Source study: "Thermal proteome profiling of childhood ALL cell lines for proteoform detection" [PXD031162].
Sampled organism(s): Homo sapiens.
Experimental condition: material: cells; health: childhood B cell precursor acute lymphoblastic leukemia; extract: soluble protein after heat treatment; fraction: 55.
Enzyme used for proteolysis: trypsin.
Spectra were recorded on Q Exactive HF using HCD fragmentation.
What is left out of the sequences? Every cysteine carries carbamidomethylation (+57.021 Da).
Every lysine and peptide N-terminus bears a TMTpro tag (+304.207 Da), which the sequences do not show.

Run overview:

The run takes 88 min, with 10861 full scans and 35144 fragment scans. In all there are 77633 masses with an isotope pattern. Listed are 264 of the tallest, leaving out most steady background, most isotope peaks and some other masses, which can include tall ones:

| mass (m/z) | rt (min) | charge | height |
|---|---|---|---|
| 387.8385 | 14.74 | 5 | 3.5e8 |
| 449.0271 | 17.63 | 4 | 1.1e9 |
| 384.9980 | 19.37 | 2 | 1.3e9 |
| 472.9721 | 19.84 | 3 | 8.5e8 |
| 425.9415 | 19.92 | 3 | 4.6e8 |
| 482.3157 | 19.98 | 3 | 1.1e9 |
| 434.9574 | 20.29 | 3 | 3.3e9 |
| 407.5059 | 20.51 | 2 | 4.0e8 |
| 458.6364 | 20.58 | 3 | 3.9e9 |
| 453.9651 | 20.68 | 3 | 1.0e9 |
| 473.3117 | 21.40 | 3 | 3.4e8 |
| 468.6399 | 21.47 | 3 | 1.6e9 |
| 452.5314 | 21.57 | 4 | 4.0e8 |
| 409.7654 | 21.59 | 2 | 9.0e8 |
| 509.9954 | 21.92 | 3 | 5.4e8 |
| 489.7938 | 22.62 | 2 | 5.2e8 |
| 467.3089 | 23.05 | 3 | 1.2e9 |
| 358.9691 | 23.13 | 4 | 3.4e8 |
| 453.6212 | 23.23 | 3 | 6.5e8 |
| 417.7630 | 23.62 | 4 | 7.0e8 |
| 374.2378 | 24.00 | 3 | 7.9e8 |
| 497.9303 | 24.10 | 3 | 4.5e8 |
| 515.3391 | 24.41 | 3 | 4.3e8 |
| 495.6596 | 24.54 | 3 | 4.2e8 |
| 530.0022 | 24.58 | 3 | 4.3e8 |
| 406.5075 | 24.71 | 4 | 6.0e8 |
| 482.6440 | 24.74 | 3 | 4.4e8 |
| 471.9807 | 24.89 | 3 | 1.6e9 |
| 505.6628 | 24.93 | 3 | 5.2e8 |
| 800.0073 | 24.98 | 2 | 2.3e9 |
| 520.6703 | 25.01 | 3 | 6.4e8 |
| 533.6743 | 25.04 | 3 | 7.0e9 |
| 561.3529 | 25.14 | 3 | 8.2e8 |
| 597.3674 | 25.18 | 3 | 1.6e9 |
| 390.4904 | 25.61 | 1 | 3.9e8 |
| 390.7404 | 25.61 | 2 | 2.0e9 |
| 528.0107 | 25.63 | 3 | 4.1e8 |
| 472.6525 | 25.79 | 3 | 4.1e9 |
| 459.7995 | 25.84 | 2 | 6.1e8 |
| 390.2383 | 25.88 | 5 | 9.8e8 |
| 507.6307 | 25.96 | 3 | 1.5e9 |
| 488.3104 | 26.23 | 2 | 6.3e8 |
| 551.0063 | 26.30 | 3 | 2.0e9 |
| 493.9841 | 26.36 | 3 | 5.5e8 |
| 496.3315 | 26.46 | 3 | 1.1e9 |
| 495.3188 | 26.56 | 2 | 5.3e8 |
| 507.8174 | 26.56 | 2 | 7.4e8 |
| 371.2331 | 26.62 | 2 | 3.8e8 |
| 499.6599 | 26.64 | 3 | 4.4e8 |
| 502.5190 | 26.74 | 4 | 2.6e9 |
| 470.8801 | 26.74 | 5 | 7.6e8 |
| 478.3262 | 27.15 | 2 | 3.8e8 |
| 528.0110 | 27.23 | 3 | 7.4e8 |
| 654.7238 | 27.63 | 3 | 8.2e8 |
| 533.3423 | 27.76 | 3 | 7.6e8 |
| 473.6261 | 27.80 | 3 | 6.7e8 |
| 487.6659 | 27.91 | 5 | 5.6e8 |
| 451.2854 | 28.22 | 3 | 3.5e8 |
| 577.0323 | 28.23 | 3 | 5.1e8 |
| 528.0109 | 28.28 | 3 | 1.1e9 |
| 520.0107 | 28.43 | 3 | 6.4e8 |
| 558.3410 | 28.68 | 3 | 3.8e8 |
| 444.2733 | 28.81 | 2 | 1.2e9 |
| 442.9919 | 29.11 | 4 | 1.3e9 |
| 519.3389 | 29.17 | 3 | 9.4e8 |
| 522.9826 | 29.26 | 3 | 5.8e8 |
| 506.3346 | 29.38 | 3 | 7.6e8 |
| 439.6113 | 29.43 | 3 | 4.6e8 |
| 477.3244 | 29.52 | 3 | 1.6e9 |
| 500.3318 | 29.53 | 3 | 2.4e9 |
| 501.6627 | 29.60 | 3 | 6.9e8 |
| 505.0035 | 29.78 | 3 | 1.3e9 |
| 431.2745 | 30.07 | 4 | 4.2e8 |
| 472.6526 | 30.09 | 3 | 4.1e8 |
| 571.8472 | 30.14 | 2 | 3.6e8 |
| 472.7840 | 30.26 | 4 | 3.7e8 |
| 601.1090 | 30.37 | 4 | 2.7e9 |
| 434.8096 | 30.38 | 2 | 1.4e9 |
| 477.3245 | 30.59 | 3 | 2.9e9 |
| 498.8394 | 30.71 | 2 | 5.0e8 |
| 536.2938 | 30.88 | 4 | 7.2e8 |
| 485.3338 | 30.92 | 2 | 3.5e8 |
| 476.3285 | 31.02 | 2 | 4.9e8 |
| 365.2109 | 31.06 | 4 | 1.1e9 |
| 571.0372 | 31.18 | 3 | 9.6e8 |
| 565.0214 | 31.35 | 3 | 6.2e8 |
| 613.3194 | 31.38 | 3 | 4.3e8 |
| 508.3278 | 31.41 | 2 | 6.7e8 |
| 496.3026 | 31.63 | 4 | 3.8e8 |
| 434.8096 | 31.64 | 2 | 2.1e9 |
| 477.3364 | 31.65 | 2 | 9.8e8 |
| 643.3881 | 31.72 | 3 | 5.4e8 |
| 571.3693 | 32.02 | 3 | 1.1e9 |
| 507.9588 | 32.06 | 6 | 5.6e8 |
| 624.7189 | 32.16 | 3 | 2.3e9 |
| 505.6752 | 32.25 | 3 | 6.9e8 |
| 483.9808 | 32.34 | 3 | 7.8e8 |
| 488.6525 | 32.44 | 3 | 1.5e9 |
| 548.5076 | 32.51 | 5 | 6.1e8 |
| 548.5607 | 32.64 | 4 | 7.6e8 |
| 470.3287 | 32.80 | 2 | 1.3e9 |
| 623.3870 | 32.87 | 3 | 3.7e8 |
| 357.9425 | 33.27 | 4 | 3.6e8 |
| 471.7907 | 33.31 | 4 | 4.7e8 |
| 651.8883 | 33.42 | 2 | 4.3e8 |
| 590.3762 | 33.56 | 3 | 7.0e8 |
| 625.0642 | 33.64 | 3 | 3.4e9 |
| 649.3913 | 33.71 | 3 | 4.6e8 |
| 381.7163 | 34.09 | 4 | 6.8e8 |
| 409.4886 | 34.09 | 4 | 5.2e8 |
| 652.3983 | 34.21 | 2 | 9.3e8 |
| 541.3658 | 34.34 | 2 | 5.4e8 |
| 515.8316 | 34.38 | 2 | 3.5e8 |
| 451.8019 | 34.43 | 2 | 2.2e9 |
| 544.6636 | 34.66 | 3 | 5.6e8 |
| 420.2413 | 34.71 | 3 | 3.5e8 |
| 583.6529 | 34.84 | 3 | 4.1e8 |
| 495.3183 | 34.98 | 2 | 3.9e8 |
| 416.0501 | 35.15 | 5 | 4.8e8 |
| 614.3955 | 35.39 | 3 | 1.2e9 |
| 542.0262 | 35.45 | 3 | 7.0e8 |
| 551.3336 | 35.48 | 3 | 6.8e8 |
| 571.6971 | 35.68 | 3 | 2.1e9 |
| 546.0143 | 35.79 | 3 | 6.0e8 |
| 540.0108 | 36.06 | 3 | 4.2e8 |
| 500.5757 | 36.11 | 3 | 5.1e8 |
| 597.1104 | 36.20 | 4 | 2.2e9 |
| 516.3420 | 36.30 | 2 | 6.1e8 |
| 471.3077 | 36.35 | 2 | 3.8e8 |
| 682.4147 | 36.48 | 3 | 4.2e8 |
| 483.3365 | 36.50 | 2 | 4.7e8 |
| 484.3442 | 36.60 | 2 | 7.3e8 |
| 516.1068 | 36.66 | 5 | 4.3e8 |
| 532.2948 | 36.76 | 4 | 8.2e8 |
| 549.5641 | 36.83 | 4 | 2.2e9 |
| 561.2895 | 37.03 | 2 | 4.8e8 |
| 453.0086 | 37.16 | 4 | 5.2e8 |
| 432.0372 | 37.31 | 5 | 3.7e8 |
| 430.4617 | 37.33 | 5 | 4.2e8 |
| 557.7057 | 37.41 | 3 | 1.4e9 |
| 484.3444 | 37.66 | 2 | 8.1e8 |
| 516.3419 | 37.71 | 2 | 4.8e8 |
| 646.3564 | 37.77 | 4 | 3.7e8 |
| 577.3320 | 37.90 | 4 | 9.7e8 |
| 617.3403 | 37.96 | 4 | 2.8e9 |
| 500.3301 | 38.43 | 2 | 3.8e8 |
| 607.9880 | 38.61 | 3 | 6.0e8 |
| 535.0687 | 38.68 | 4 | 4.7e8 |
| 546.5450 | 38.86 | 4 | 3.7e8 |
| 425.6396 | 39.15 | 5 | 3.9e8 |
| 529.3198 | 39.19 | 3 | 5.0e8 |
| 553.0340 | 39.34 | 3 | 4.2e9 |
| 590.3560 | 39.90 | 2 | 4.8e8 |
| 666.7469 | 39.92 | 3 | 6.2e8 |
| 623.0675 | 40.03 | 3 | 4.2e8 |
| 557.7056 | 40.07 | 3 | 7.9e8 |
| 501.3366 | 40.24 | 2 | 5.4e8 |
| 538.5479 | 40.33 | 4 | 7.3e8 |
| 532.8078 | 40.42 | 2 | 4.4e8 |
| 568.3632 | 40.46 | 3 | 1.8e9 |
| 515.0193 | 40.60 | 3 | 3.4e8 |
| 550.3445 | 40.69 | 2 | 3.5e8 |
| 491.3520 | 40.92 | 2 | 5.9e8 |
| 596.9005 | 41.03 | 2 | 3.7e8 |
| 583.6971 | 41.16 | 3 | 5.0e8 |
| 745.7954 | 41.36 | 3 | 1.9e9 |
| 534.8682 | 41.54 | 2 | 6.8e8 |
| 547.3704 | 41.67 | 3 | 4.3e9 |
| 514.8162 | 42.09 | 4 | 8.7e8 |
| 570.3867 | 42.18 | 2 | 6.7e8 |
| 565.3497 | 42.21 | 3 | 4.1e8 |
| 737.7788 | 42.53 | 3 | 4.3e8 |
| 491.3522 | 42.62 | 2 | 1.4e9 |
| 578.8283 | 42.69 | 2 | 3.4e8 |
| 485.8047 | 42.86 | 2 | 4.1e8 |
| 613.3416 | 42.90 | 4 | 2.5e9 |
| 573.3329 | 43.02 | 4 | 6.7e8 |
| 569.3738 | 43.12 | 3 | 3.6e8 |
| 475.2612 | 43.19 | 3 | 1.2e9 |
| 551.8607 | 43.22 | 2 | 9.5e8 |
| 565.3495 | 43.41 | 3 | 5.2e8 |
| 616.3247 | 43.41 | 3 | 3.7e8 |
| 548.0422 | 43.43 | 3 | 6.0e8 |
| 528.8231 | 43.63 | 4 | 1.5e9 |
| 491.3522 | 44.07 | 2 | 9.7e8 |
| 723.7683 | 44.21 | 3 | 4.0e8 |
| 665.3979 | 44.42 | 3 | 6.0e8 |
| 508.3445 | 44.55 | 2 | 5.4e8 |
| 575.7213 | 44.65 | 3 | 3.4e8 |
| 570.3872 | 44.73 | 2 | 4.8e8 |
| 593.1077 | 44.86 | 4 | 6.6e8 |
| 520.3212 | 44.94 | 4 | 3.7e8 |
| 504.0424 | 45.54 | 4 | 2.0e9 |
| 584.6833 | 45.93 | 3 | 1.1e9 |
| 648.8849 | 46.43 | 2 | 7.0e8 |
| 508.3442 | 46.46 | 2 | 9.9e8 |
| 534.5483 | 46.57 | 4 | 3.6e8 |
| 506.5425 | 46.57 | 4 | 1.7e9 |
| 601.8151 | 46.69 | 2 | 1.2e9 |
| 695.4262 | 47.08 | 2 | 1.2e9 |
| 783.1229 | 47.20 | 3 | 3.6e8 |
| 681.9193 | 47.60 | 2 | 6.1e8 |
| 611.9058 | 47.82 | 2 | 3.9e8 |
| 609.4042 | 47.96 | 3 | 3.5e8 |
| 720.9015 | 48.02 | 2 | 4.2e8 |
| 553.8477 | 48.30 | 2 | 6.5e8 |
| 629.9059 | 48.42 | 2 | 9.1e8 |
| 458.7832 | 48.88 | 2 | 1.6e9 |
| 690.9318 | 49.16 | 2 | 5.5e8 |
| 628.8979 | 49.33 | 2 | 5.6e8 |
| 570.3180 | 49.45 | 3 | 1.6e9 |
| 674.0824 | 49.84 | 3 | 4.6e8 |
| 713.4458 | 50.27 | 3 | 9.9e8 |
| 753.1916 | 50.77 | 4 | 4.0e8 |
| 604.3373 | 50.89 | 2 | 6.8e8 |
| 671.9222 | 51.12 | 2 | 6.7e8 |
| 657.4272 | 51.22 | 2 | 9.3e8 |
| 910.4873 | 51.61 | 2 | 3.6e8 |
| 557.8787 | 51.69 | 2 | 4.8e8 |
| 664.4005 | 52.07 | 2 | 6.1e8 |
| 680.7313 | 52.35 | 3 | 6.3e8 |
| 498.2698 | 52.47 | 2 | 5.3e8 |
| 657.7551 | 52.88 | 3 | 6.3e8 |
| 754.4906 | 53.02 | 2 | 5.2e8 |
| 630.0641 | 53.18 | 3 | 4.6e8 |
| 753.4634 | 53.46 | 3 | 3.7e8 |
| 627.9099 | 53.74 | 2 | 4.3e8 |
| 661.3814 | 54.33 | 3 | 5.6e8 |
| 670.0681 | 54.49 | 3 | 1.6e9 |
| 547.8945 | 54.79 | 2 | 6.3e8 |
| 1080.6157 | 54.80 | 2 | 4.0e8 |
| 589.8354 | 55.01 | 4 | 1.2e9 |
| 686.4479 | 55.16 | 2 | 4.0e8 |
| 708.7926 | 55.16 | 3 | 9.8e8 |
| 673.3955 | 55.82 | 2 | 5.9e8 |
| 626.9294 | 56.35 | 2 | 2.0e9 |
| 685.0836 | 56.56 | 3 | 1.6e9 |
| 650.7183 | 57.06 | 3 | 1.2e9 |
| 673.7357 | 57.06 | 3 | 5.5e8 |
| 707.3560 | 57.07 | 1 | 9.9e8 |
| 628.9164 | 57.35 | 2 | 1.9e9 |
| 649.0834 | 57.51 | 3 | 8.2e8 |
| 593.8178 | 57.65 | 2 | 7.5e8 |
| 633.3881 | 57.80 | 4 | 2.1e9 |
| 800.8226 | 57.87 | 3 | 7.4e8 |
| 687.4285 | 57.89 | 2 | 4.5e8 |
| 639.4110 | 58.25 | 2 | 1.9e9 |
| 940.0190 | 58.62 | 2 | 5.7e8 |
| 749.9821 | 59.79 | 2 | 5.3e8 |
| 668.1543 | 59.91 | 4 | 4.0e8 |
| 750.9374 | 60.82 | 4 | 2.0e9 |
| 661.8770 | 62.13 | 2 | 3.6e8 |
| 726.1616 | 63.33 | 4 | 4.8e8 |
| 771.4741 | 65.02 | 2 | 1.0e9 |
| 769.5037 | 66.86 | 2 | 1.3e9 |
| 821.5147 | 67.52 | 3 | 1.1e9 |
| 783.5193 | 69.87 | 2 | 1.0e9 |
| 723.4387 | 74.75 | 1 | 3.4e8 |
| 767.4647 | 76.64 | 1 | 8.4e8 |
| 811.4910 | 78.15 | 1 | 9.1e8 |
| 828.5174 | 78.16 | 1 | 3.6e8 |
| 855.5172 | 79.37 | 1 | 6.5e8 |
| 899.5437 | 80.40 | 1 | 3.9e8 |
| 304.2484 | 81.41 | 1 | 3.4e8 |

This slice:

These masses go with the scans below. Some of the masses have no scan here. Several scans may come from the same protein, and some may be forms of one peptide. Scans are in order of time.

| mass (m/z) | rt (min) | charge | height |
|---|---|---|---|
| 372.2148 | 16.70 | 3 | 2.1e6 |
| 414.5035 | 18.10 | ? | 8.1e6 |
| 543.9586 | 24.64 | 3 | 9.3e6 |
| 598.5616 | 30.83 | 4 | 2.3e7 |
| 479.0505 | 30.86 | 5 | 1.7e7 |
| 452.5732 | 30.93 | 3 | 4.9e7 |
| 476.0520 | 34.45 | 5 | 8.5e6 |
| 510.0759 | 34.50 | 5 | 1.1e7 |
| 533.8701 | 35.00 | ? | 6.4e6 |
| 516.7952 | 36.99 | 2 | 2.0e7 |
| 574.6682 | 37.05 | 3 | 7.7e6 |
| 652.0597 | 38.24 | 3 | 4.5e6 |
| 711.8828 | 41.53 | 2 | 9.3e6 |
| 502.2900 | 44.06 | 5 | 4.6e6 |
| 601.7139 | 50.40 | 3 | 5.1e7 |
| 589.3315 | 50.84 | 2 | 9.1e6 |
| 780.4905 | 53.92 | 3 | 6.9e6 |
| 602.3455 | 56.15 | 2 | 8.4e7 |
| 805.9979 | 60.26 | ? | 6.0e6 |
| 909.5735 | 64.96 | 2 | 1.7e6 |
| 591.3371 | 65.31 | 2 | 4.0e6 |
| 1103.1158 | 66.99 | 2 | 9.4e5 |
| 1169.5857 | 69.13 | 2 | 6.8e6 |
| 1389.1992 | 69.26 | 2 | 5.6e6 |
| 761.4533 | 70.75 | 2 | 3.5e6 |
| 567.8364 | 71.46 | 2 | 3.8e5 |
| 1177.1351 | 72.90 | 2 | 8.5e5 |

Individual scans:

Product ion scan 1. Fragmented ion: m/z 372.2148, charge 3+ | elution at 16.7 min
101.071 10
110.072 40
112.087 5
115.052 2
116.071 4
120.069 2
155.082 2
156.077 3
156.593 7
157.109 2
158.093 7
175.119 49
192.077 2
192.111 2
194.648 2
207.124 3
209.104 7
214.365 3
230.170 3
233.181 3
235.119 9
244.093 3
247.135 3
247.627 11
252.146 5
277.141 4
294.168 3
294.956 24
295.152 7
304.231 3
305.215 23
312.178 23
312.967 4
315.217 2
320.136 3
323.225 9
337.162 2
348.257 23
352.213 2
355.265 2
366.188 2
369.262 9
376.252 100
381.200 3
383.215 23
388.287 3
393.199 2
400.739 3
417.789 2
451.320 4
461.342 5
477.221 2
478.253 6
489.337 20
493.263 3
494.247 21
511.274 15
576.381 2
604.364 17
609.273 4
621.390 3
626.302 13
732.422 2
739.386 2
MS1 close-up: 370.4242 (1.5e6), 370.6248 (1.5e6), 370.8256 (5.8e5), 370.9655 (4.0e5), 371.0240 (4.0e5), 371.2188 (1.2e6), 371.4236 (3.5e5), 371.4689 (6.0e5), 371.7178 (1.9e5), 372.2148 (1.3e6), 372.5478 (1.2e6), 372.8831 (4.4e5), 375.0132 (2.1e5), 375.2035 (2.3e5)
Fragment matches:
imm. Q 101.071
imm. H 110.072
imm. R-NH3 112.087
y(2)^2 156.593
y(1)-H2O 157.109
y(1)-NH3 158.093
y(1) 175.119
y(3)^2 192.111
int AH 209.104
int DQ 244.093
y(6)^3 247.135
y(4)-NH3^2 247.627
y(2)-H2O 294.168
y(2)-NH3 295.152
intact tag 305.215
y(2) 312.178
int QAH 337.162
a(1) 348.257
y(3)-NH3 366.188
b(1) 376.252
y(3) 383.215
a(2) 461.342
b(2) 489.337
y(4)-H2O 493.263
y(4)-NH3 494.247
y(4) 511.274
b(3) 604.364
y(5)-NH3 609.273
y(5) 626.302
b(4) 732.422
y(6) 739.386
Candidate sequences:
1. AIDQAHR | 0.99
From: Probable E3 ubiquitin-protein ligase HERC4 (HERC4, Q5GLZ8)

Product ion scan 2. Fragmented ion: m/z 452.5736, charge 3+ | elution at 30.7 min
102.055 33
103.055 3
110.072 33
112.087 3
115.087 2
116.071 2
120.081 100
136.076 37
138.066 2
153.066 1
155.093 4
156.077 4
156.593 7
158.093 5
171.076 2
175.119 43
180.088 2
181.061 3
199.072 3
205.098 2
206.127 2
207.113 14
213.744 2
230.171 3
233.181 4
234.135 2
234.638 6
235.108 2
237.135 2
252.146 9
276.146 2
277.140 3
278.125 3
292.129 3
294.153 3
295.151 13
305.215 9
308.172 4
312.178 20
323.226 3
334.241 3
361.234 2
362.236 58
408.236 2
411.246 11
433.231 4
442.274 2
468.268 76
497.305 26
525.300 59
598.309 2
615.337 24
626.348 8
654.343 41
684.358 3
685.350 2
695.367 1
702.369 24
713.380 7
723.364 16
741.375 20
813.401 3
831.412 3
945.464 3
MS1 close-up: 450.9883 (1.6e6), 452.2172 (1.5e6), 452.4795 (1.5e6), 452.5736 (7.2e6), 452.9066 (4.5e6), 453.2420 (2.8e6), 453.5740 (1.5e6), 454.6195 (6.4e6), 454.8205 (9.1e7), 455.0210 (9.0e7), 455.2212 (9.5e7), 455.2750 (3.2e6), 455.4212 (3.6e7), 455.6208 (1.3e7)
Fragment matches:
imm. E 102.055
imm. H 110.072
imm. R-NH3 112.087
imm. F 120.081
imm. Y 136.076
y(2)^2 156.593
y(1)-NH3 158.093
y(1) 175.119
int FG 205.098
y(3)^2 206.127
int SF-CO 207.113
y(4)^2 234.638
int SF 235.108
int VH 237.135
int SFG 292.129
y(2)-NH3 295.151
intact tag 305.215
y(5)^2 308.172
y(2) 312.178
a(1) 334.241
b(1) 362.236
y(3) 411.246
y(4) 468.268
a(2) 497.305
b(2) 525.300
y(5)-NH3 598.309
y(5) 615.337
a(3) 626.348
b(3) 654.343
y(6)-H2O 684.358
y(6) 702.369
a(4) 713.380
b(4)-H2O 723.364
b(4) 741.375
y(7)-H2O 813.401
y(7) 831.412
b(6) 945.464
Candidate sequences:
1. GYESFGVHR | 0.99
From: 1,4-alpha-glucan-branching enzyme (GBE1, Q04446)

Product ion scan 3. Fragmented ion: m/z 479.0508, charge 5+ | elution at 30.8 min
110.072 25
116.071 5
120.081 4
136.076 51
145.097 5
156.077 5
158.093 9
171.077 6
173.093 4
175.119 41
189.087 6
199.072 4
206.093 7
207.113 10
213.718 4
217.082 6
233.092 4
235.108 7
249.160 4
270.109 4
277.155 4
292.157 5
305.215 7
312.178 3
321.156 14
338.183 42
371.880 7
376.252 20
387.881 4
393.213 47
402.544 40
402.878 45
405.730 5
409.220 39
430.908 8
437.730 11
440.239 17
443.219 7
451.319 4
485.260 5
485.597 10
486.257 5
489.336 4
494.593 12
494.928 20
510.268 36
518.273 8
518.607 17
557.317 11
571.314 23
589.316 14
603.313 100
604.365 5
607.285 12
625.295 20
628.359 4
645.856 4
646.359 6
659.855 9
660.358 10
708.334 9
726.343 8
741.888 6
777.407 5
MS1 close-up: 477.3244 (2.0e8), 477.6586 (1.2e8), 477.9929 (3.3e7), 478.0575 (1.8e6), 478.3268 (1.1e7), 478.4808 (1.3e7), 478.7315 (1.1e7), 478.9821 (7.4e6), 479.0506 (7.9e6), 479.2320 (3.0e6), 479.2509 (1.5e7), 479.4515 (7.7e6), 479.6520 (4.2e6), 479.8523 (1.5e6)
Fragment matches:
imm. H 110.072
imm. Y 136.076
int TA-CO 145.097
y(1)-NH3 158.093
int TA 173.093
y(1) 175.119
int TD-CO 189.087
int TD-H2O 199.072
int YA-CO 207.113
int TD 217.082
int YA 235.108
int IY-CO 249.160
int IY 277.155
b(4)^3 292.157
intact tag 305.215
y(2)-NH3 321.156
y(2) 338.183
b(7)^3 402.544
b(7)^3 13C 402.878
y(3) 409.220
b(4)^2 437.730
b(8)^3 440.239
b(5)^2 486.257
b(9)^3 494.593
b(9)^3 13C 494.928
y(4) 510.268
b(10)^3 518.273
b(7)^2 603.313
y(5)-H2O 607.285
y(5) 625.295
b(8)^2 659.855
b(8)^2 13C 660.358
y(6)-H2O 708.334
y(6) 726.343
Candidate sequences:
1. RHEM[Oxidation]PPHIYAITDTAYR | 0.99
From: Myosin-9 (MYH9, P35579)

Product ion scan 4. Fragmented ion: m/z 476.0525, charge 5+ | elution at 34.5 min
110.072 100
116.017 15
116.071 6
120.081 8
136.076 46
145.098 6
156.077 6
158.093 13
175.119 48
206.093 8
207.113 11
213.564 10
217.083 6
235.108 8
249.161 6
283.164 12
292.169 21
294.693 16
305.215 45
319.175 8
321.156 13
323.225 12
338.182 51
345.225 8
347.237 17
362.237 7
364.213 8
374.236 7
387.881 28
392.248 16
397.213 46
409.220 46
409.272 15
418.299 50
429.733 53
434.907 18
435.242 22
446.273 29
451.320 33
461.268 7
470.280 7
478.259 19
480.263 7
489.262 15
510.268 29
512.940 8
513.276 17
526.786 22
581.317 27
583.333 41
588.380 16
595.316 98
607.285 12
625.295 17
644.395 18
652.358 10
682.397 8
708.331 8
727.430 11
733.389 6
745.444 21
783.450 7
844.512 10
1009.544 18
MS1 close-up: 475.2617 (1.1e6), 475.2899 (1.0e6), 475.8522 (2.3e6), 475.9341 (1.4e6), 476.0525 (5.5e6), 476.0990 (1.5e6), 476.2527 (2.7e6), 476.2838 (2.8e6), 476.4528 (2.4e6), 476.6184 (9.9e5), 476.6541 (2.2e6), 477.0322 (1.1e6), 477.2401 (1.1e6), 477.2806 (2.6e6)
Fragment matches:
imm. H 110.072
imm. Y 136.076
y(1)-NH3 158.093
y(1) 175.119
int YA-CO 207.113
int TD 217.083
int YA 235.108
intact tag 305.215
b(5)^3 319.175
y(2)-NH3 321.156
y(2) 338.182
b(3)^2 364.213
b(7)^3 397.213
y(3) 409.220
b(4)^2 429.733
b(8)^3 434.907
b(8)^3 13C 435.242
b(5)^2 478.259
b(9)^3 489.262
y(4) 510.268
b(10)^3 512.940
b(10)^3 13C 513.276
b(6)^2 526.786
b(7)^2 595.316
y(5)-H2O 607.285
y(5) 625.295
y(6)-H2O 708.331
b(9)^2 733.389
Candidate sequences:
1. RHEMPPHIYAITDTAYR as its M+1 isotope | 0.99
From: Myosin-9 (MYH9, P35579)

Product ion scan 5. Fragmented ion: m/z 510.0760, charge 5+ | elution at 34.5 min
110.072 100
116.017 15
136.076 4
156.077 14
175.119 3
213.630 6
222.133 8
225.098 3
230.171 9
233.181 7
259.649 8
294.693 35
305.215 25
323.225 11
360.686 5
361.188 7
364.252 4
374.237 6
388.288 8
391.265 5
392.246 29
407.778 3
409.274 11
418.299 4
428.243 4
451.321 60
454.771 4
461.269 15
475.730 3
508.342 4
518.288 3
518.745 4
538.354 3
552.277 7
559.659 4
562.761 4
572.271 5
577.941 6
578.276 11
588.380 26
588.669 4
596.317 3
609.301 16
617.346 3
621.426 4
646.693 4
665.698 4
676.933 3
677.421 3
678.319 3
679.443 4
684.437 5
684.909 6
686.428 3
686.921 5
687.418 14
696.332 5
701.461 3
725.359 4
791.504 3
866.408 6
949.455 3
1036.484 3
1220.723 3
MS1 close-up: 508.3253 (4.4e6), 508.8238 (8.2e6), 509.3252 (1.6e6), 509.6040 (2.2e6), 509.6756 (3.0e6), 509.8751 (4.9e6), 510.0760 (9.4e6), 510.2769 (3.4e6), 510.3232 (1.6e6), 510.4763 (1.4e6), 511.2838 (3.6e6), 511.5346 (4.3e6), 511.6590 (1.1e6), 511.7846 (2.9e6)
Fragment matches:
imm. H 110.072
int SH 225.098
y(2)^2 294.693
intact tag 305.215
a(1) 364.252
b(1) 392.246
y(4)^2 407.778
y(1) 451.321
b(2) 552.277
b(13)^3 577.941
b(13)^3 13C 578.276
y(2) 588.380
b(3) 609.301
y(13)^3 617.346
b(4)-H2O 678.319
y(3)-NH3 684.437
b(4) 696.332
y(3) 701.461
b(13)^2 866.408
Candidate sequences:
1. SCGSSSHENRPLDLLHK as its M+1 isotope | 0.99
From: E3 ubiquitin-protein ligase HUWE1 (HUWE1, Q7Z6Z7)

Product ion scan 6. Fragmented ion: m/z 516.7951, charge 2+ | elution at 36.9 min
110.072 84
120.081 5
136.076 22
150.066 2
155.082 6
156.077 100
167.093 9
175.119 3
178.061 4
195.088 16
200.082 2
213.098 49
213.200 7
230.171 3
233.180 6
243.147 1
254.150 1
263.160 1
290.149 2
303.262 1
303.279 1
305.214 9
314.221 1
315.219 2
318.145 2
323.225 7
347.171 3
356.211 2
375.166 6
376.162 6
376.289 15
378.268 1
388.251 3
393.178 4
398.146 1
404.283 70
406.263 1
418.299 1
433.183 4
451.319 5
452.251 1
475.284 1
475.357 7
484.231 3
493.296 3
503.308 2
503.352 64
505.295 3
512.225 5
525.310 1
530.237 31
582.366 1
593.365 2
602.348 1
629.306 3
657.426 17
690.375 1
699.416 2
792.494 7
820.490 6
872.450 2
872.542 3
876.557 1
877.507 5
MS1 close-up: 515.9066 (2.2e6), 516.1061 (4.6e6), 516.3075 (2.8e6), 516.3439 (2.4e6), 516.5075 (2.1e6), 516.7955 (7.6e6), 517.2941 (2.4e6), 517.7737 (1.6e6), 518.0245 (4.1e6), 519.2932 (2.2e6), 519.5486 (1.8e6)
Fragment matches:
imm. H 110.072
imm. Y 136.076
int PG 155.082
y(1) 156.077
y(2)-H2O 195.088
y(2) 213.098
int VPG 254.150
intact tag 305.214
int PGY 318.145
int PGYG 375.166
y(3) 376.162
a(1) 376.289
b(1) 404.283
y(4) 433.183
a(2) 475.357
b(2) 503.352
y(5) 530.237
y(6) 629.306
b(4) 657.426
a(5) 792.494
b(5) 820.490
b(6) 877.507
Candidate sequences:
1. VVPGYGH | 0.99
From: Citrate synthase, mitochondrial (CS, O75390)

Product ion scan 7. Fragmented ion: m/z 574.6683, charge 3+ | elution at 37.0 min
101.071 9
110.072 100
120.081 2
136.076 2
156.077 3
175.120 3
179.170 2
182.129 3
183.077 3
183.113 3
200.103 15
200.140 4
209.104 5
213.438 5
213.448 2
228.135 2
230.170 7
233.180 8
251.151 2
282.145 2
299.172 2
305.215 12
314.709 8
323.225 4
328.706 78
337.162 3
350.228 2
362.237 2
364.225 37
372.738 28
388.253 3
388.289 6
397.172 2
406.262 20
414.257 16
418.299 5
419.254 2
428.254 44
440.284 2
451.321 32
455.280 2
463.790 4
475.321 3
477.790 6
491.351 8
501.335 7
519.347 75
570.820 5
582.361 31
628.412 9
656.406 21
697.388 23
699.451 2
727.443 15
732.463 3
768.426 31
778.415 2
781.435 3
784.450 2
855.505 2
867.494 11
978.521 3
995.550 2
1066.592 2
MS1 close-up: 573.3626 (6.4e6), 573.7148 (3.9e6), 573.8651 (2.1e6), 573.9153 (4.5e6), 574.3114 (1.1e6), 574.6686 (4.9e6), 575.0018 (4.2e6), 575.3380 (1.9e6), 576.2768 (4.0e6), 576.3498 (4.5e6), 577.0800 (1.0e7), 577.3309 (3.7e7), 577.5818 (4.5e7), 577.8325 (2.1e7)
Fragment matches:
imm. Q 101.071
imm. H 110.072
int AQ 200.103
int QV-CO 200.140
int HA 209.104
int QV 228.135
int LH 251.151
int AQV 299.172
intact tag 305.215
b(3)^2 328.706
int HAQ 337.162
b(4)^2 364.225
b(1) 406.262
b(5)-H2O^2 419.254
b(5)^2 428.254
y(1) 451.321
b(6)^2 477.790
a(2) 491.351
b(2)-H2O 501.335
b(2) 519.347
b(8)^2 570.820
y(2) 582.361
a(3) 628.412
b(3) 656.406
y(3) 697.388
a(4) 699.451
b(4) 727.443
y(4) 768.426
b(5) 855.505
y(5) 867.494
y(6)-NH3 978.521
y(6) 995.550
y(7) 1066.592
Candidate sequences:
1. TLHAQVADMK | 0.99
From: Myosin-9 (MYH9, P35579)

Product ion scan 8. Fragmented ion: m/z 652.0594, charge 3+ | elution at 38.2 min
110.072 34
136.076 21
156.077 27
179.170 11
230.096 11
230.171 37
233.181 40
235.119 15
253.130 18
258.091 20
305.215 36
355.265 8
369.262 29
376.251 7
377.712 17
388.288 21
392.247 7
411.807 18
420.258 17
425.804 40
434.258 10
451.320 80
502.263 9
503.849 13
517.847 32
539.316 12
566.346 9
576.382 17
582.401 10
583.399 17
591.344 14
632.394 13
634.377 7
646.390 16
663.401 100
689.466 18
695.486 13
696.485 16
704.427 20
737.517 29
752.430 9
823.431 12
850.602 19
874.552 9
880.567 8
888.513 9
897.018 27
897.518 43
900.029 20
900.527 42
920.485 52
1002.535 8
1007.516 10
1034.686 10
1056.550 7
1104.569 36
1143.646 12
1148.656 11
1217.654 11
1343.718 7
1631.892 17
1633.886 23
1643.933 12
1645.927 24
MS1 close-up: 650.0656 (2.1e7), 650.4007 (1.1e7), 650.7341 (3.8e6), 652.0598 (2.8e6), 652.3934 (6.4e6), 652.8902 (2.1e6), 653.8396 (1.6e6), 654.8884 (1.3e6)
Fragment matches:
intact tag 305.215
b(1)^2 369.262
b(2)^2 425.804
y(1) 451.320
b(4)^2 517.847
y(2) 566.346
b(6)^2 646.390
y(3) 663.401
b(1) 737.517
b(8)^2 752.430
y(4) 823.431
b(2) 850.602
y(5) 920.485
y(6) 1007.516
b(4) 1034.686
y(7) 1104.569
y(8) 1217.654
Candidate sequences:
1. KLPSPCPDK | 0.99
From: Separin (ESPL1, Q14674)

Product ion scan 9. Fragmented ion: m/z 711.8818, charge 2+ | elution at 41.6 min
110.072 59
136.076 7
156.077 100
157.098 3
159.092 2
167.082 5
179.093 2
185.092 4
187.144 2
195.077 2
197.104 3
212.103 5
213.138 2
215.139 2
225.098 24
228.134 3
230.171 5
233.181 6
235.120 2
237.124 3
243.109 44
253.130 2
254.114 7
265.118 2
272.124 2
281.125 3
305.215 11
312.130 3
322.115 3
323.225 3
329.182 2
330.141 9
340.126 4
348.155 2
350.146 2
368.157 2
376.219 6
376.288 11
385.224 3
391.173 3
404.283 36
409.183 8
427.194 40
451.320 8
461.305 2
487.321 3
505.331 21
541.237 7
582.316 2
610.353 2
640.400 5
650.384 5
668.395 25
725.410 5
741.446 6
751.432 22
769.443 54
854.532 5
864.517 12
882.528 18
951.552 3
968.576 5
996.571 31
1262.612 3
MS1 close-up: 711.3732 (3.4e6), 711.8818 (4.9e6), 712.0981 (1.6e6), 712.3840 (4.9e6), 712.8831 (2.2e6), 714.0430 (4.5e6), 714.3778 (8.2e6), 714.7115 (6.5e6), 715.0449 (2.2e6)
Fragment matches:
imm. H 110.072
imm. Y 136.076
y(1) 156.077
int PS-CO 157.098
int PS-H2O 167.082
int PS 185.092
int TI-CO 187.144
int NP 212.103
int TI 215.139
y(2)-H2O 225.098
int IN 228.134
int TY-CO 237.124
y(2) 243.109
int PSS-H2O 254.114
int TY 265.118
int PSS 272.124
intact tag 305.215
y(3)-H2O 312.130
int TIN 329.182
y(3) 330.141
a(1) 376.288
b(1) 404.283
y(4)-H2O 409.183
y(4) 427.194
b(2)-H2O 487.321
b(2) 505.331
y(5) 541.237
a(3) 640.400
b(3)-H2O 650.384
b(3) 668.395
a(4) 741.446
b(4)-H2O 751.432
b(4) 769.443
a(5) 854.532
b(5)-H2O 864.517
b(5) 882.528
a(6) 968.576
b(6) 996.571
Candidate sequences:
1. VTYTINPSSH | 0.99
From: E3 ubiquitin-protein ligase HUWE1 (HUWE1, Q7Z6Z7)

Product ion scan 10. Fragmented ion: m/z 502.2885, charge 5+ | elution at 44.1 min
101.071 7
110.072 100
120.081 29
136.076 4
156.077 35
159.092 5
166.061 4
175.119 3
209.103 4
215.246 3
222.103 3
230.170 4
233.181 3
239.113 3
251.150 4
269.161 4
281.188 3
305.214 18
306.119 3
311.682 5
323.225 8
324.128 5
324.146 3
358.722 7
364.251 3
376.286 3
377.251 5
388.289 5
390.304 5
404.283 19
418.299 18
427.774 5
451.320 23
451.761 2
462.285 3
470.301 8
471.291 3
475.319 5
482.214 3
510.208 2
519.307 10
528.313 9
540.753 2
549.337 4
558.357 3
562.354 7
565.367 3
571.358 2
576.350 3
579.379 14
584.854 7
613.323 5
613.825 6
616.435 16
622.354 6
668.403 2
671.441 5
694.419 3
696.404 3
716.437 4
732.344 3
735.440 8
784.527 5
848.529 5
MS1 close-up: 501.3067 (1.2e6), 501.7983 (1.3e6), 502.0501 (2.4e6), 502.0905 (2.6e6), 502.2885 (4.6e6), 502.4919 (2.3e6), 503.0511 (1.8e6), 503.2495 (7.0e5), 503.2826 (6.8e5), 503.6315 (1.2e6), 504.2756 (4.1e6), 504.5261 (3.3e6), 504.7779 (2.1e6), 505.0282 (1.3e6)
Fragment matches:
imm. Q 101.071
imm. H 110.072
imm. W 159.092
int HA 209.103
int HT 239.113
int IH 251.150
intact tag 305.214
int HAD 324.128
int WH 324.146
y(3)^2 358.722
a(1) 376.286
b(4)^2 377.251
b(1) 404.283
b(5)^2 427.774
y(1) 451.320
y(4)^2 451.761
b(6)-H2O^2 462.285
b(6)^2 471.291
int HADW 510.208
b(7)-H2O^2 519.307
b(7)^2 528.313
y(2)-NH3 562.354
y(2) 579.379
b(8)^2 584.854
y(7)^2 613.323
y(7)^2 13C 613.825
b(3) 616.435
y(3) 716.437
Candidate sequences:
1. VVIHTSNLIHADWHQK as its M+1 isotope | 0.98
From: Tyrosyl-DNA phosphodiesterase 1 (TDP1, Q9NUW8)

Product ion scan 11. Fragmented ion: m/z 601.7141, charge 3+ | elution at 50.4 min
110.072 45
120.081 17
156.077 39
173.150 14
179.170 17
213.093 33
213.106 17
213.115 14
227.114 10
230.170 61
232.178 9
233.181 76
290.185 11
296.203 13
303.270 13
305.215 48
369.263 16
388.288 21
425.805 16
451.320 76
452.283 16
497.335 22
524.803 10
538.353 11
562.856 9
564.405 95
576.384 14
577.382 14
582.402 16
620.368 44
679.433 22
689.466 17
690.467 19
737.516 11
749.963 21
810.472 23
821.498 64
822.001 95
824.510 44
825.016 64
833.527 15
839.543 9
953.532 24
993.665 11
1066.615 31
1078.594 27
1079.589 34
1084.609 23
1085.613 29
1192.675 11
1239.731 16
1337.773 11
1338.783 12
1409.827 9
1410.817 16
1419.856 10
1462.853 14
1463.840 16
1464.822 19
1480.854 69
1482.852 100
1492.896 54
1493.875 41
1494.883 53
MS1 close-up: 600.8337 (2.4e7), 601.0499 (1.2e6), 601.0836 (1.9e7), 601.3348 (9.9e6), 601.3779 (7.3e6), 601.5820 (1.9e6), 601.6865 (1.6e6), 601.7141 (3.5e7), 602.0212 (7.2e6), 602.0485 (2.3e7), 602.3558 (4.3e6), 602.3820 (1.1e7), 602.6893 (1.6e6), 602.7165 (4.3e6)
Fragment matches:
intact tag 305.215
b(1)^2 369.263
b(2)^2 425.805
y(1) 451.320
b(3)^2 497.335
y(6)-H2O^2 524.803
b(4)^2 562.856
y(2) 564.405
b(5)^2 620.368
y(3) 679.433
b(1) 737.516
y(4) 810.472
y(5) 953.532
b(3) 993.665
y(6) 1066.615
b(5) 1239.731
Candidate sequences:
1. KLE[Methyl]MDLK | 0.90
From: Myosin-9 (MYH9, P35579)

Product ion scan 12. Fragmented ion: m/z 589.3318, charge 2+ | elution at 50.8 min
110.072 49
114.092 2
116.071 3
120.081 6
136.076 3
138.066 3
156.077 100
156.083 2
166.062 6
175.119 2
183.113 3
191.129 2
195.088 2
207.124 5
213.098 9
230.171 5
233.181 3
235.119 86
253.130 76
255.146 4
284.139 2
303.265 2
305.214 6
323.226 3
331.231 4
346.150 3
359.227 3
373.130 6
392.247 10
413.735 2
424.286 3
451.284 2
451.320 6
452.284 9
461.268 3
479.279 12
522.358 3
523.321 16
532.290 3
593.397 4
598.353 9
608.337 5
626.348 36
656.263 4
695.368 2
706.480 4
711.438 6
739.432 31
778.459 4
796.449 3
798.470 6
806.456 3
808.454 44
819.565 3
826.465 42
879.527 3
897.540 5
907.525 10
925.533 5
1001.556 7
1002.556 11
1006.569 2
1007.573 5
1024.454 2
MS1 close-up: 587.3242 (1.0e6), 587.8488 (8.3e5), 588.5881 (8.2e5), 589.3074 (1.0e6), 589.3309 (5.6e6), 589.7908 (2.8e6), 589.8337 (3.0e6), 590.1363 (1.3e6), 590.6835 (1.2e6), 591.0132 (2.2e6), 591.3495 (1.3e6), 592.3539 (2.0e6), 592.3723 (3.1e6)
Fragment matches:
imm. H 110.072
imm. F 120.081
y(1)-H2O 138.066
y(1) 156.077
y(2)-H2O 235.119
y(2) 253.130
intact tag 305.214
b(1) 392.247
a(2) 451.284
b(2)-H2O 461.268
b(2) 479.279
a(3) 598.353
b(3)-H2O 608.337
b(3) 626.348
a(4) 711.438
b(4) 739.432
a(5) 798.470
b(5)-H2O 808.454
b(5) 826.465
a(6) 897.540
b(6)-H2O 907.525
b(6) 925.533
Candidate sequences:
1. SSFLSVPH | 0.99
From: Ras-related protein Rab-43 (RAB43, Q86YS6)

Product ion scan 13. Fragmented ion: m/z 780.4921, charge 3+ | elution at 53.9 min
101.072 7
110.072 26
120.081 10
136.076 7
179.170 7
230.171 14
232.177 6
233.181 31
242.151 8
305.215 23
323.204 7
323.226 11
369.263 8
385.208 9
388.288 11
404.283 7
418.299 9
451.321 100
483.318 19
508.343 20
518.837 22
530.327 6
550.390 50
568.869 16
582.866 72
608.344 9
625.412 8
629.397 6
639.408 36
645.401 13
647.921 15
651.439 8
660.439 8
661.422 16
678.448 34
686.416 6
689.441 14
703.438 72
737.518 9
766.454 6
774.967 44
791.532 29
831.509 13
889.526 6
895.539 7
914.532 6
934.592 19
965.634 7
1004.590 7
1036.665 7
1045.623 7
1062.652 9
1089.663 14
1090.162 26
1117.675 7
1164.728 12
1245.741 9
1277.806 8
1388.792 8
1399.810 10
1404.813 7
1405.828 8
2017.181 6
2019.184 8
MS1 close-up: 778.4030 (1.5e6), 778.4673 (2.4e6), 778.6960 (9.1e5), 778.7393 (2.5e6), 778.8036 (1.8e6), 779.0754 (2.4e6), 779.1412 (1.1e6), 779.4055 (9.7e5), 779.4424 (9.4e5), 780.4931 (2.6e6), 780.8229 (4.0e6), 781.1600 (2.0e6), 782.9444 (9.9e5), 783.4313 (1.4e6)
Fragment matches:
imm. Q 101.072
int QL 242.151
intact tag 305.215
b(1)^2 369.263
int LQE[Methyl] 385.208
y(1) 451.321
b(3)^2 483.318
b(4)^2 518.837
y(2) 550.390
b(5)^2 582.866
b(6)^2 639.408
y(3)-H2O 660.439
y(3)-NH3 661.422
y(3) 678.448
b(7)^2 703.438
b(1) 737.518
b(8)-NH3^2 766.454
b(8)^2 774.967
y(4) 791.532
b(9)^2 831.509
b(10)^2 895.539
y(5) 934.592
b(3) 965.634
b(4) 1036.665
y(6)-NH3 1045.623
y(6) 1062.652
b(5) 1164.728
b(6) 1277.806
Candidate sequences:
1. KVEAQLQE[Methyl]LQVK | 0.90
From: Myosin-9 (MYH9, P35579)

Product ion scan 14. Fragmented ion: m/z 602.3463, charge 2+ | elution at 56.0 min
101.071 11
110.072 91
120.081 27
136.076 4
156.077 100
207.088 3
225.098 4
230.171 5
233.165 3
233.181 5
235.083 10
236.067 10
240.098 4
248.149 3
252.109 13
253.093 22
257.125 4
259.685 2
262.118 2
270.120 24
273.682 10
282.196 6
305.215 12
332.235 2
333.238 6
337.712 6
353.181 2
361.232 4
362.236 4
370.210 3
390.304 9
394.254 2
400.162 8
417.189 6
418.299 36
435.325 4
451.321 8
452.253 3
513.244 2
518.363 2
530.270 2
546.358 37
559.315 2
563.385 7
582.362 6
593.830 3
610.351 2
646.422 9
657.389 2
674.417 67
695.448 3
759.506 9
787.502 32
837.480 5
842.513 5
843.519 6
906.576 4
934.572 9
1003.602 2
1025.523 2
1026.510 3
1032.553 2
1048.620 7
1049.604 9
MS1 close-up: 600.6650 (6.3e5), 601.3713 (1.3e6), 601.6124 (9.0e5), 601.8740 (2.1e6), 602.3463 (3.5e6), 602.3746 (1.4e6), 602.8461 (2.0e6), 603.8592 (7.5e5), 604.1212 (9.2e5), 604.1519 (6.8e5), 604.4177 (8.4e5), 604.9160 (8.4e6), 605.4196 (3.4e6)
Fragment matches:
imm. Q 101.071
imm. H 110.072
imm. F 120.081
y(1) 156.077
y(2)-H2O 252.109
y(2)-NH3 253.093
y(4)-NH3^2 257.125
int FN 262.118
y(2) 270.120
intact tag 305.215
int QQL 370.210
a(1) 390.304
y(3)-NH3 400.162
y(3) 417.189
b(1) 418.299
y(4)-NH3 513.244
a(2) 518.363
y(4) 530.270
b(2) 546.358
p-NH3^2 593.830
a(3) 646.422
b(3)-NH3 657.389
b(3) 674.417
a(4) 759.506
b(4) 787.502
a(5) 906.576
b(5) 934.572
b(6) 1048.620
Candidate sequences:
1. LQQLFNH | 0.99
From: Myosin-9 (MYH9, P35579) (or a close relative)

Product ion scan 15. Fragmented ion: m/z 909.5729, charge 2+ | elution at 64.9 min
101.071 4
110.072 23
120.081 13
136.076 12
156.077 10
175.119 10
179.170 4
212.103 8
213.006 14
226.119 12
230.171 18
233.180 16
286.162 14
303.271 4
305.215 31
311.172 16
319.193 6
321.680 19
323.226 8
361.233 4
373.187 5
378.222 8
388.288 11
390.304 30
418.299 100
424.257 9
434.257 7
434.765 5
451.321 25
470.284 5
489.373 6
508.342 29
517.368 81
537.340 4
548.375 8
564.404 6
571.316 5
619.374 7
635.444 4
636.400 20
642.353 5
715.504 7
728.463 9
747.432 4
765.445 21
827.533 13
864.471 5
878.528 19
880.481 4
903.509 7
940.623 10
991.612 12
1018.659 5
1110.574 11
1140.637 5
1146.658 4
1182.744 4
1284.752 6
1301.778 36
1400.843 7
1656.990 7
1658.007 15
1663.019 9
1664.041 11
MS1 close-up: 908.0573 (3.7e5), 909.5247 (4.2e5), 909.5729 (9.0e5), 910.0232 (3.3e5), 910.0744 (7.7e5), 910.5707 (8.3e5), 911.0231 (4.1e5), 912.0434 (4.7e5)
Fragment matches:
imm. Q 101.071
int PN 212.103
intact tag 305.215
int VPN 311.172
a(1) 390.304
b(1) 418.299
int PNVL 424.257
y(1) 451.321
a(2) 489.373
y(2) 508.342
b(2) 517.368
int PNVLL 537.340
y(3)-NH3 619.374
y(3) 636.400
b(4) 728.463
y(4)-H2O 747.432
y(4) 765.445
b(5) 827.533
y(5) 878.528
b(6) 940.623
y(6) 991.612
b(8) 1182.744
y(9)-NH3 1284.752
y(9) 1301.778
y(10) 1400.843
Candidate sequences:
1. IVPNVLLEQGK | 0.99
From: Citrate synthase, mitochondrial (CS, O75390)

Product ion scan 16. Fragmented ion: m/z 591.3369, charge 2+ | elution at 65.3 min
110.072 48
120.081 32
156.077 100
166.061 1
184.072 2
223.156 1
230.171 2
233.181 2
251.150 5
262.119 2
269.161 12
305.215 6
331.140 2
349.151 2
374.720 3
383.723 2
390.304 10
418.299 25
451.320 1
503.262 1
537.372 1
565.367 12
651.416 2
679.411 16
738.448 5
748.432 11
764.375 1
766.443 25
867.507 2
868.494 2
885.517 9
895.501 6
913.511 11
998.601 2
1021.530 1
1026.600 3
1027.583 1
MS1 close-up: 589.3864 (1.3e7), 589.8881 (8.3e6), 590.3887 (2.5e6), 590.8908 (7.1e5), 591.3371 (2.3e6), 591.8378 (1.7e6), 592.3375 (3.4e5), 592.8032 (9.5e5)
Fragment matches:
imm. H 110.072
imm. F 120.081
y(1) 156.077
y(2)-H2O 251.150
int FN 262.119
y(2) 269.161
intact tag 305.215
int FNS-H2O 331.140
int FNS 349.151
a(1) 390.304
b(1) 418.299
y(4) 503.262
a(2) 537.372
b(2) 565.367
a(3) 651.416
b(3) 679.411
a(4) 738.448
b(4)-H2O 748.432
y(6) 764.375
b(4) 766.443
a(5) 885.517
b(5)-H2O 895.501
b(5) 913.511
a(6) 998.601
b(6) 1026.600
Candidate sequences:
1. IFNSFLH | 0.99
From: Probable E3 ubiquitin-protein ligase HERC4 (HERC4, Q5GLZ8)

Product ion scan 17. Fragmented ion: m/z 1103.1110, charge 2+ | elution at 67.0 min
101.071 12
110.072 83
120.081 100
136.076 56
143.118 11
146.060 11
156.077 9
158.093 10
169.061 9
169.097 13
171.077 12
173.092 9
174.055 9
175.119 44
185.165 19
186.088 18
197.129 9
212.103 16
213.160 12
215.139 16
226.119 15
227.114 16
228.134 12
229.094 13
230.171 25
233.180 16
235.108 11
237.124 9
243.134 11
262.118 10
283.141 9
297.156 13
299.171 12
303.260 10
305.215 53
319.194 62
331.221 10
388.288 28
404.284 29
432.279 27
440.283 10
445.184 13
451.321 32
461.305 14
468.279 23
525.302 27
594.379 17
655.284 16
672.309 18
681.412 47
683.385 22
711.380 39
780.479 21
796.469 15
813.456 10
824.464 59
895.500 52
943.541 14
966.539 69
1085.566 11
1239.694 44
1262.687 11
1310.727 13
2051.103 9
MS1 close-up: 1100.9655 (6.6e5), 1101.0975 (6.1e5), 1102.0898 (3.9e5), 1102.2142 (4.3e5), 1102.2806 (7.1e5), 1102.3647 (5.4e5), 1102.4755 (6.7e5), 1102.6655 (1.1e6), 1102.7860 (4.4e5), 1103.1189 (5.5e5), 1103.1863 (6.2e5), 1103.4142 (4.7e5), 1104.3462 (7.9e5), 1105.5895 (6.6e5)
Fragment matches:
imm. Q 101.071
imm. Y 136.076
int APQ 297.156
intact tag 305.215
a(1) 440.283
y(1) 451.321
b(1) 468.279
b(2) 525.302
y(2) 594.379
y(3) 681.412
a(3) 683.385
b(3) 711.380
y(4) 780.479
a(4) 796.469
b(4) 824.464
b(5) 895.500
y(5) 943.541
b(6) 966.539
y(8) 1239.694
b(9) 1262.687
y(9) 1310.727
Candidate sequences:
1. YGWLAAPQAYVSE[Methyl]K | 0.90
From: 1,4-alpha-glucan-branching enzyme (GBE1, Q04446)

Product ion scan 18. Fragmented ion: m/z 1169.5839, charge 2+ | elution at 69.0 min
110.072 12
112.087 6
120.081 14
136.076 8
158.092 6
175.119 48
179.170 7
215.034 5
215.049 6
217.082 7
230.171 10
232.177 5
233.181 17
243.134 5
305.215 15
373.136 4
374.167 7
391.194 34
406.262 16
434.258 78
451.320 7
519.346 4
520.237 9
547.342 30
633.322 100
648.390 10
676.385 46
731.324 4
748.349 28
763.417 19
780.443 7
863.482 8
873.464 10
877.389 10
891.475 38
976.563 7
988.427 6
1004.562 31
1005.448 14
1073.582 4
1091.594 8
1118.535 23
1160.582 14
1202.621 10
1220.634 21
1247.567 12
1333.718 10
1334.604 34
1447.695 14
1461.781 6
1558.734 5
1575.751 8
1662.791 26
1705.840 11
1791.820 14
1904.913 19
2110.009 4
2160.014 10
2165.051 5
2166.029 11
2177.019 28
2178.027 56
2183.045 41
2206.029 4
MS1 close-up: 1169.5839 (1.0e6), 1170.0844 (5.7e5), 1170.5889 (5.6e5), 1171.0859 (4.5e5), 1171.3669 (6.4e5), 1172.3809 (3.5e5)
Fragment matches:
imm. R-NH3 112.087
y(1)-NH3 158.092
y(1) 175.119
int ES 217.082
int LE 243.134
intact tag 305.215
int QED 373.136
y(3)-NH3 374.167
y(3) 391.194
a(1) 406.262
b(1) 434.258
a(2) 519.346
y(4) 520.237
b(2) 547.342
y(5) 633.322
a(3) 648.390
b(3) 676.385
y(6)-NH3 731.324
y(6) 748.349
b(4) 763.417
a(5) 863.482
b(5)-H2O 873.464
y(7) 877.389
b(5) 891.475
a(6) 976.563
y(8)-NH3 988.427
b(6) 1004.562
y(8) 1005.448
b(7)-H2O 1073.582
b(7) 1091.594
y(9) 1118.535
p-H2O^2 1160.582
b(8)-H2O 1202.621
b(8) 1220.634
y(10) 1247.567
b(9) 1333.718
y(11) 1334.604
y(12) 1447.695
b(10) 1461.781
y(13)-NH3 1558.734
y(13) 1575.751
y(14) 1662.791
b(12) 1705.840
y(15) 1791.820
y(16) 1904.913
Candidate sequences:
1. ELESQISELQEDLESER | 0.99
From: Myosin-9 (MYH9, P35579)

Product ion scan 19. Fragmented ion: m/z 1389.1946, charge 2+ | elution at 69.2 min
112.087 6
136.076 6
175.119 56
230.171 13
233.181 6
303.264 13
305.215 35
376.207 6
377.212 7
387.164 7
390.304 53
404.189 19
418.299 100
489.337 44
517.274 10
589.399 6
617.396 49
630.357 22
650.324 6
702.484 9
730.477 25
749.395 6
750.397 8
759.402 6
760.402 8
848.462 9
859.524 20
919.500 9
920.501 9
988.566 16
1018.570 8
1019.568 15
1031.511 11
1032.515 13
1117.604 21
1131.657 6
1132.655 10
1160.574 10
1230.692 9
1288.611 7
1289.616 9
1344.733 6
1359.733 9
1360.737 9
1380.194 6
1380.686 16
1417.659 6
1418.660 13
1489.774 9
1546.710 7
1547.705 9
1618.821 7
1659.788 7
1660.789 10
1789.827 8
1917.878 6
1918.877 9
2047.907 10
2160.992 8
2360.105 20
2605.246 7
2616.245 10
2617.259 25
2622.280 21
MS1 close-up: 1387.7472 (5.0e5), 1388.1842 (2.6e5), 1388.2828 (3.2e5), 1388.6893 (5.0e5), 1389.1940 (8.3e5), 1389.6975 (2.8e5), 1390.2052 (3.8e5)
Fragment matches:
imm. R-NH3 112.087
y(1) 175.119
intact tag 305.215
y(3)-NH3 387.164
a(1) 390.304
y(3) 404.189
b(1) 418.299
b(2) 489.337
y(4) 517.274
a(3) 589.399
b(3) 617.396
y(5) 630.357
a(4) 702.484
b(4) 730.477
y(6) 759.402
b(5) 859.524
b(6) 988.566
y(9) 1031.511
y(9) 13C 1032.515
b(7) 1117.604
y(10) 1160.574
b(8) 1230.692
y(11) 1289.616
b(9) 1359.733
b(9) 13C 1360.737
p-H2O^2 1380.194
p-NH3^2 1380.686
y(12) 1418.660
y(13) 1547.705
y(14) 1660.789
y(15) 1789.827
y(16) 1918.877
y(17) 2047.907
y(18) 2160.992
y(20) 2360.105
Candidate sequences:
1. IAQLEEELEEEQ[Deamidated]GNTELINDR | 0.40
2. IAQLEEELEEEQGNTELINDR as its M+1 isotope | 0.10
3. IAQLEEELEEEQGN[Deamidated]TELINDR | 0.10
4. another sequence or form | 0.40
From: Myosin-9 (MYH9, P35579), if the peptide is right

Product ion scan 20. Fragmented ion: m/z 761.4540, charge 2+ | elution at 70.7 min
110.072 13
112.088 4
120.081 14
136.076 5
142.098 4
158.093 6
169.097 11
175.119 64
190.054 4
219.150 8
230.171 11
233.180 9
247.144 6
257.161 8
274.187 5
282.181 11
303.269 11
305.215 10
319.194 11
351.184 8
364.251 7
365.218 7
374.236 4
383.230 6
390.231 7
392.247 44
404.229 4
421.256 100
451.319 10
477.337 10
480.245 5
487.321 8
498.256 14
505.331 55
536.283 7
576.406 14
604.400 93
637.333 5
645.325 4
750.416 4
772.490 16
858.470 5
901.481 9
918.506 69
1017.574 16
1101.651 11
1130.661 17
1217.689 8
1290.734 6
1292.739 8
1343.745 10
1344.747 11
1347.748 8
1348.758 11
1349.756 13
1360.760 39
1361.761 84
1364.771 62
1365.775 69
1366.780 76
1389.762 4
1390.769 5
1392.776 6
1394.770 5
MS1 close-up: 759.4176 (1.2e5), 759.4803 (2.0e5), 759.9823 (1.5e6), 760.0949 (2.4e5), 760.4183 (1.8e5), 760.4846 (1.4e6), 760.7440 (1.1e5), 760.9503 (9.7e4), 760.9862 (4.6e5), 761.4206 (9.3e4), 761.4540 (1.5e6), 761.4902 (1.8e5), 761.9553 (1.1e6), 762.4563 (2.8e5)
Fragment matches:
imm. R-NH3 112.088
imm. F 120.081
y(1)-NH3 158.093
int PA 169.097
y(1) 175.119
int FV-CO 219.150
int FV 247.144
y(2)-NH3 257.161
y(2) 274.187
int PAL 282.181
intact tag 305.215
a(1) 364.251
int PALT 383.230
b(1) 392.247
y(3)-NH3 404.229
y(3) 421.256
a(2) 477.337
b(2)-H2O 487.321
int PALTD 498.256
b(2) 505.331
y(4) 536.283
a(3) 576.406
b(3) 604.400
y(5) 637.333
int PALTDF 645.325
y(6) 750.416
b(5) 772.490
y(8)-NH3 901.481
y(8) 918.506
y(9) 1017.574
b(8) 1101.651
y(10) 1130.661
Candidate sequences:
1. SLVPALTDFVR | 0.99
From: Protein CutA (CUTA, O60888)

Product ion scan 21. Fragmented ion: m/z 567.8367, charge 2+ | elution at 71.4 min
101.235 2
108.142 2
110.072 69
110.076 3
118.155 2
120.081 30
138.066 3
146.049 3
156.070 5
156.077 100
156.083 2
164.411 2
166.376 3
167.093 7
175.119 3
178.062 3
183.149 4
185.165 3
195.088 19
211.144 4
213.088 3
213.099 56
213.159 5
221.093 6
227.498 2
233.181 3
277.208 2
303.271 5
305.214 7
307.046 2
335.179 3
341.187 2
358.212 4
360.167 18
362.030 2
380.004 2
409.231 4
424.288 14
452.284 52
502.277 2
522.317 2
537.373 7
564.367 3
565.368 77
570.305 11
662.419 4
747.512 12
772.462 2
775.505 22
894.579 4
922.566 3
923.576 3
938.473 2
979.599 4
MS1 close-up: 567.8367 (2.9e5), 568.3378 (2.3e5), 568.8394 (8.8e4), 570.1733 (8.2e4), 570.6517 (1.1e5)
Fragment matches:
imm. H 110.072
imm. F 120.081
y(1)-H2O 138.066
y(1) 156.077
int LP-CO 183.149
y(2)-H2O 195.088
int LP 211.144
y(2) 213.099
intact tag 305.214
int PLF 358.212
y(3) 360.167
a(1) 424.288
b(1) 452.284
a(2) 537.373
b(2) 565.368
y(5) 570.305
b(3) 662.419
a(4) 747.512
b(4) 775.505
a(5) 894.579
b(5) 922.566
b(5) 13C 923.576
b(6) 979.599
Candidate sequences:
1. FLPLFGH | 0.98
From: Centrosome-associated protein 350 (CEP350, Q5VT06)

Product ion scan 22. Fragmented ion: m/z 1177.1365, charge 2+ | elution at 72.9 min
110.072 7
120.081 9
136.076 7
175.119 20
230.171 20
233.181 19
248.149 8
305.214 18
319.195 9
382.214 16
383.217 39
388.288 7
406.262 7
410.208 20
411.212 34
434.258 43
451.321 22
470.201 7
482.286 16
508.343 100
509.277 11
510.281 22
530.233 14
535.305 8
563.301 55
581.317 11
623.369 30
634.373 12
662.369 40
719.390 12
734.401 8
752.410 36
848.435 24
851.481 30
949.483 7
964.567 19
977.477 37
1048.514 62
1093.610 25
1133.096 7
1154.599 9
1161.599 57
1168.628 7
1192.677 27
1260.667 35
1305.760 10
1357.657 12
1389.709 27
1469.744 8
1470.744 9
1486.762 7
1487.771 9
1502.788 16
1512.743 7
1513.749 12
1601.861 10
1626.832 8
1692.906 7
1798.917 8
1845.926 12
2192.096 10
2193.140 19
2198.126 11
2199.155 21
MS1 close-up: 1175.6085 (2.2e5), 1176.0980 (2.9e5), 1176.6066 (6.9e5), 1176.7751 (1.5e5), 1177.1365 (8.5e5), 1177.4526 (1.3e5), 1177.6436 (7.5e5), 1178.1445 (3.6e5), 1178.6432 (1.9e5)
Fragment matches:
intact tag 305.214
a(1) 406.262
b(1) 434.258
y(1) 451.321
y(2) 508.343
a(2) 535.305
b(2) 563.301
y(3) 623.369
a(3) 634.373
b(3) 662.369
b(4) 719.390
y(4)-H2O 734.401
y(4) 752.410
b(5) 848.435
y(5) 851.481
a(6) 949.483
y(6) 964.567
b(6) 977.477
b(7) 1048.514
y(7) 1093.610
b(8) 1161.599
p-NH3^2 1168.628
y(8) 1192.677
b(9) 1260.667
y(9) 1305.760
b(10) 1389.709
b(11) 1502.788
b(12) 1601.861
b(14) 1845.926
Candidate sequences:
1. EEVGEEAIVELVEN[Deamidated]GK | 0.99
From: Myosin-9 (MYH9, P35579)

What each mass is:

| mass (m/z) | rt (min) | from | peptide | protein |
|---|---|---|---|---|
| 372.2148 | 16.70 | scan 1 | AIDQAHR | HERC4 |
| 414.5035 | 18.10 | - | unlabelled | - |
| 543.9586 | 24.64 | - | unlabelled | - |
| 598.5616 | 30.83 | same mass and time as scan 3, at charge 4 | RHEM[Oxidation]PPHIYAITDTAYR | MYH9 |
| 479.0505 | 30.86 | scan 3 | RHEM[Oxidation]PPHIYAITDTAYR | MYH9 |
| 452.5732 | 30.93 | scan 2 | GYESFGVHR | GBE1 |
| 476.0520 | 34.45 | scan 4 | RHEMPPHIYAITDTAYR as its M+1 isotope | MYH9 |
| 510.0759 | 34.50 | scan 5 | SCGSSSHENRPLDLLHK as its M+1 isotope | HUWE1 |
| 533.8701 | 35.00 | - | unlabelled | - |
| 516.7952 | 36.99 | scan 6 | VVPGYGH | CS |
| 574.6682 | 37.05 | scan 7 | TLHAQVADMK | MYH9 |
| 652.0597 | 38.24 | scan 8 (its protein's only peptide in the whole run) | KLPSPCPDK | ESPL1 (rests on one peptide) |
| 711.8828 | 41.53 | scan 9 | VTYTINPSSH | HUWE1 |
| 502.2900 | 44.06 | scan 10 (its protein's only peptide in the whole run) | VVIHTSNLIHADWHQK as its M+1 isotope | TDP1 (rests on one peptide) |
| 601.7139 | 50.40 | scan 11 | KLE[Methyl]MDLK | MYH9 |
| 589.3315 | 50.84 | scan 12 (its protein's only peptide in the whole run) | SSFLSVPH | RAB43 (rests on one peptide) |
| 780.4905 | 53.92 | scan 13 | KVEAQLQE[Methyl]LQVK | MYH9 |
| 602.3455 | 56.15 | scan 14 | LQQLFNH | MYH9 (or a close relative) |
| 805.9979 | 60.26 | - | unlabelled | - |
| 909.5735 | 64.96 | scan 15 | IVPNVLLEQGK | CS |
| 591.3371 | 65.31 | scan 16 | IFNSFLH | HERC4 |
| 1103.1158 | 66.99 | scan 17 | YGWLAAPQAYVSE[Methyl]K | GBE1 |
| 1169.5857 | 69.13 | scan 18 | ELESQISELQEDLESER | MYH9 |
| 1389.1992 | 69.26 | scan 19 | IAQLEEELEEEQ[Deamidated]GNTELINDR (only a guess) | MYH9, if the peptide is right |
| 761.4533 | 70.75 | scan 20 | SLVPALTDFVR | CUTA |
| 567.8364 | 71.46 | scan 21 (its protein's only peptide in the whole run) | FLPLFGH | CEP350 (rests on one peptide) |
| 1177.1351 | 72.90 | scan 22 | EEVGEEAIVELVEN[Deamidated]GK | MYH9 |

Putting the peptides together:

- Scans 1 and 16: 2 peptides of Probable E3 ubiquitin-protein ligase HERC4 (HERC4, Q5GLZ8). These scans cover residues 585-591 and 685-691 of its 1057 residues.
- Scans 2 and 17: 2 peptides of 1,4-alpha-glucan-branching enzyme (GBE1, Q04446). These scans cover residues 72-80 and 594-607 of its 702 residues.
- Scans 3, 4, 7, 11, 13, 14, 18 and 22: 7 peptides of Myosin-9 (MYH9, P35579). These scans cover residues 48-63, 143-159, 476-482, 1108-1124, 1249-1260, 1361-1370 and 1614-1620 of its 1960 residues. 1 of the peptides could also come from a close relative. Scan 19 may belong here too.
- Scans 5 and 9: 2 peptides of E3 ubiquitin-protein ligase HUWE1 (HUWE1, Q7Z6Z7). These scans cover residues 3258-3274 and 4089-4098 of its 4374 residues.
- Scans 6 and 15: 2 peptides of Citrate synthase, mitochondrial (CS, O75390). These scans cover residues 341-347 and 383-393 of its 466 residues.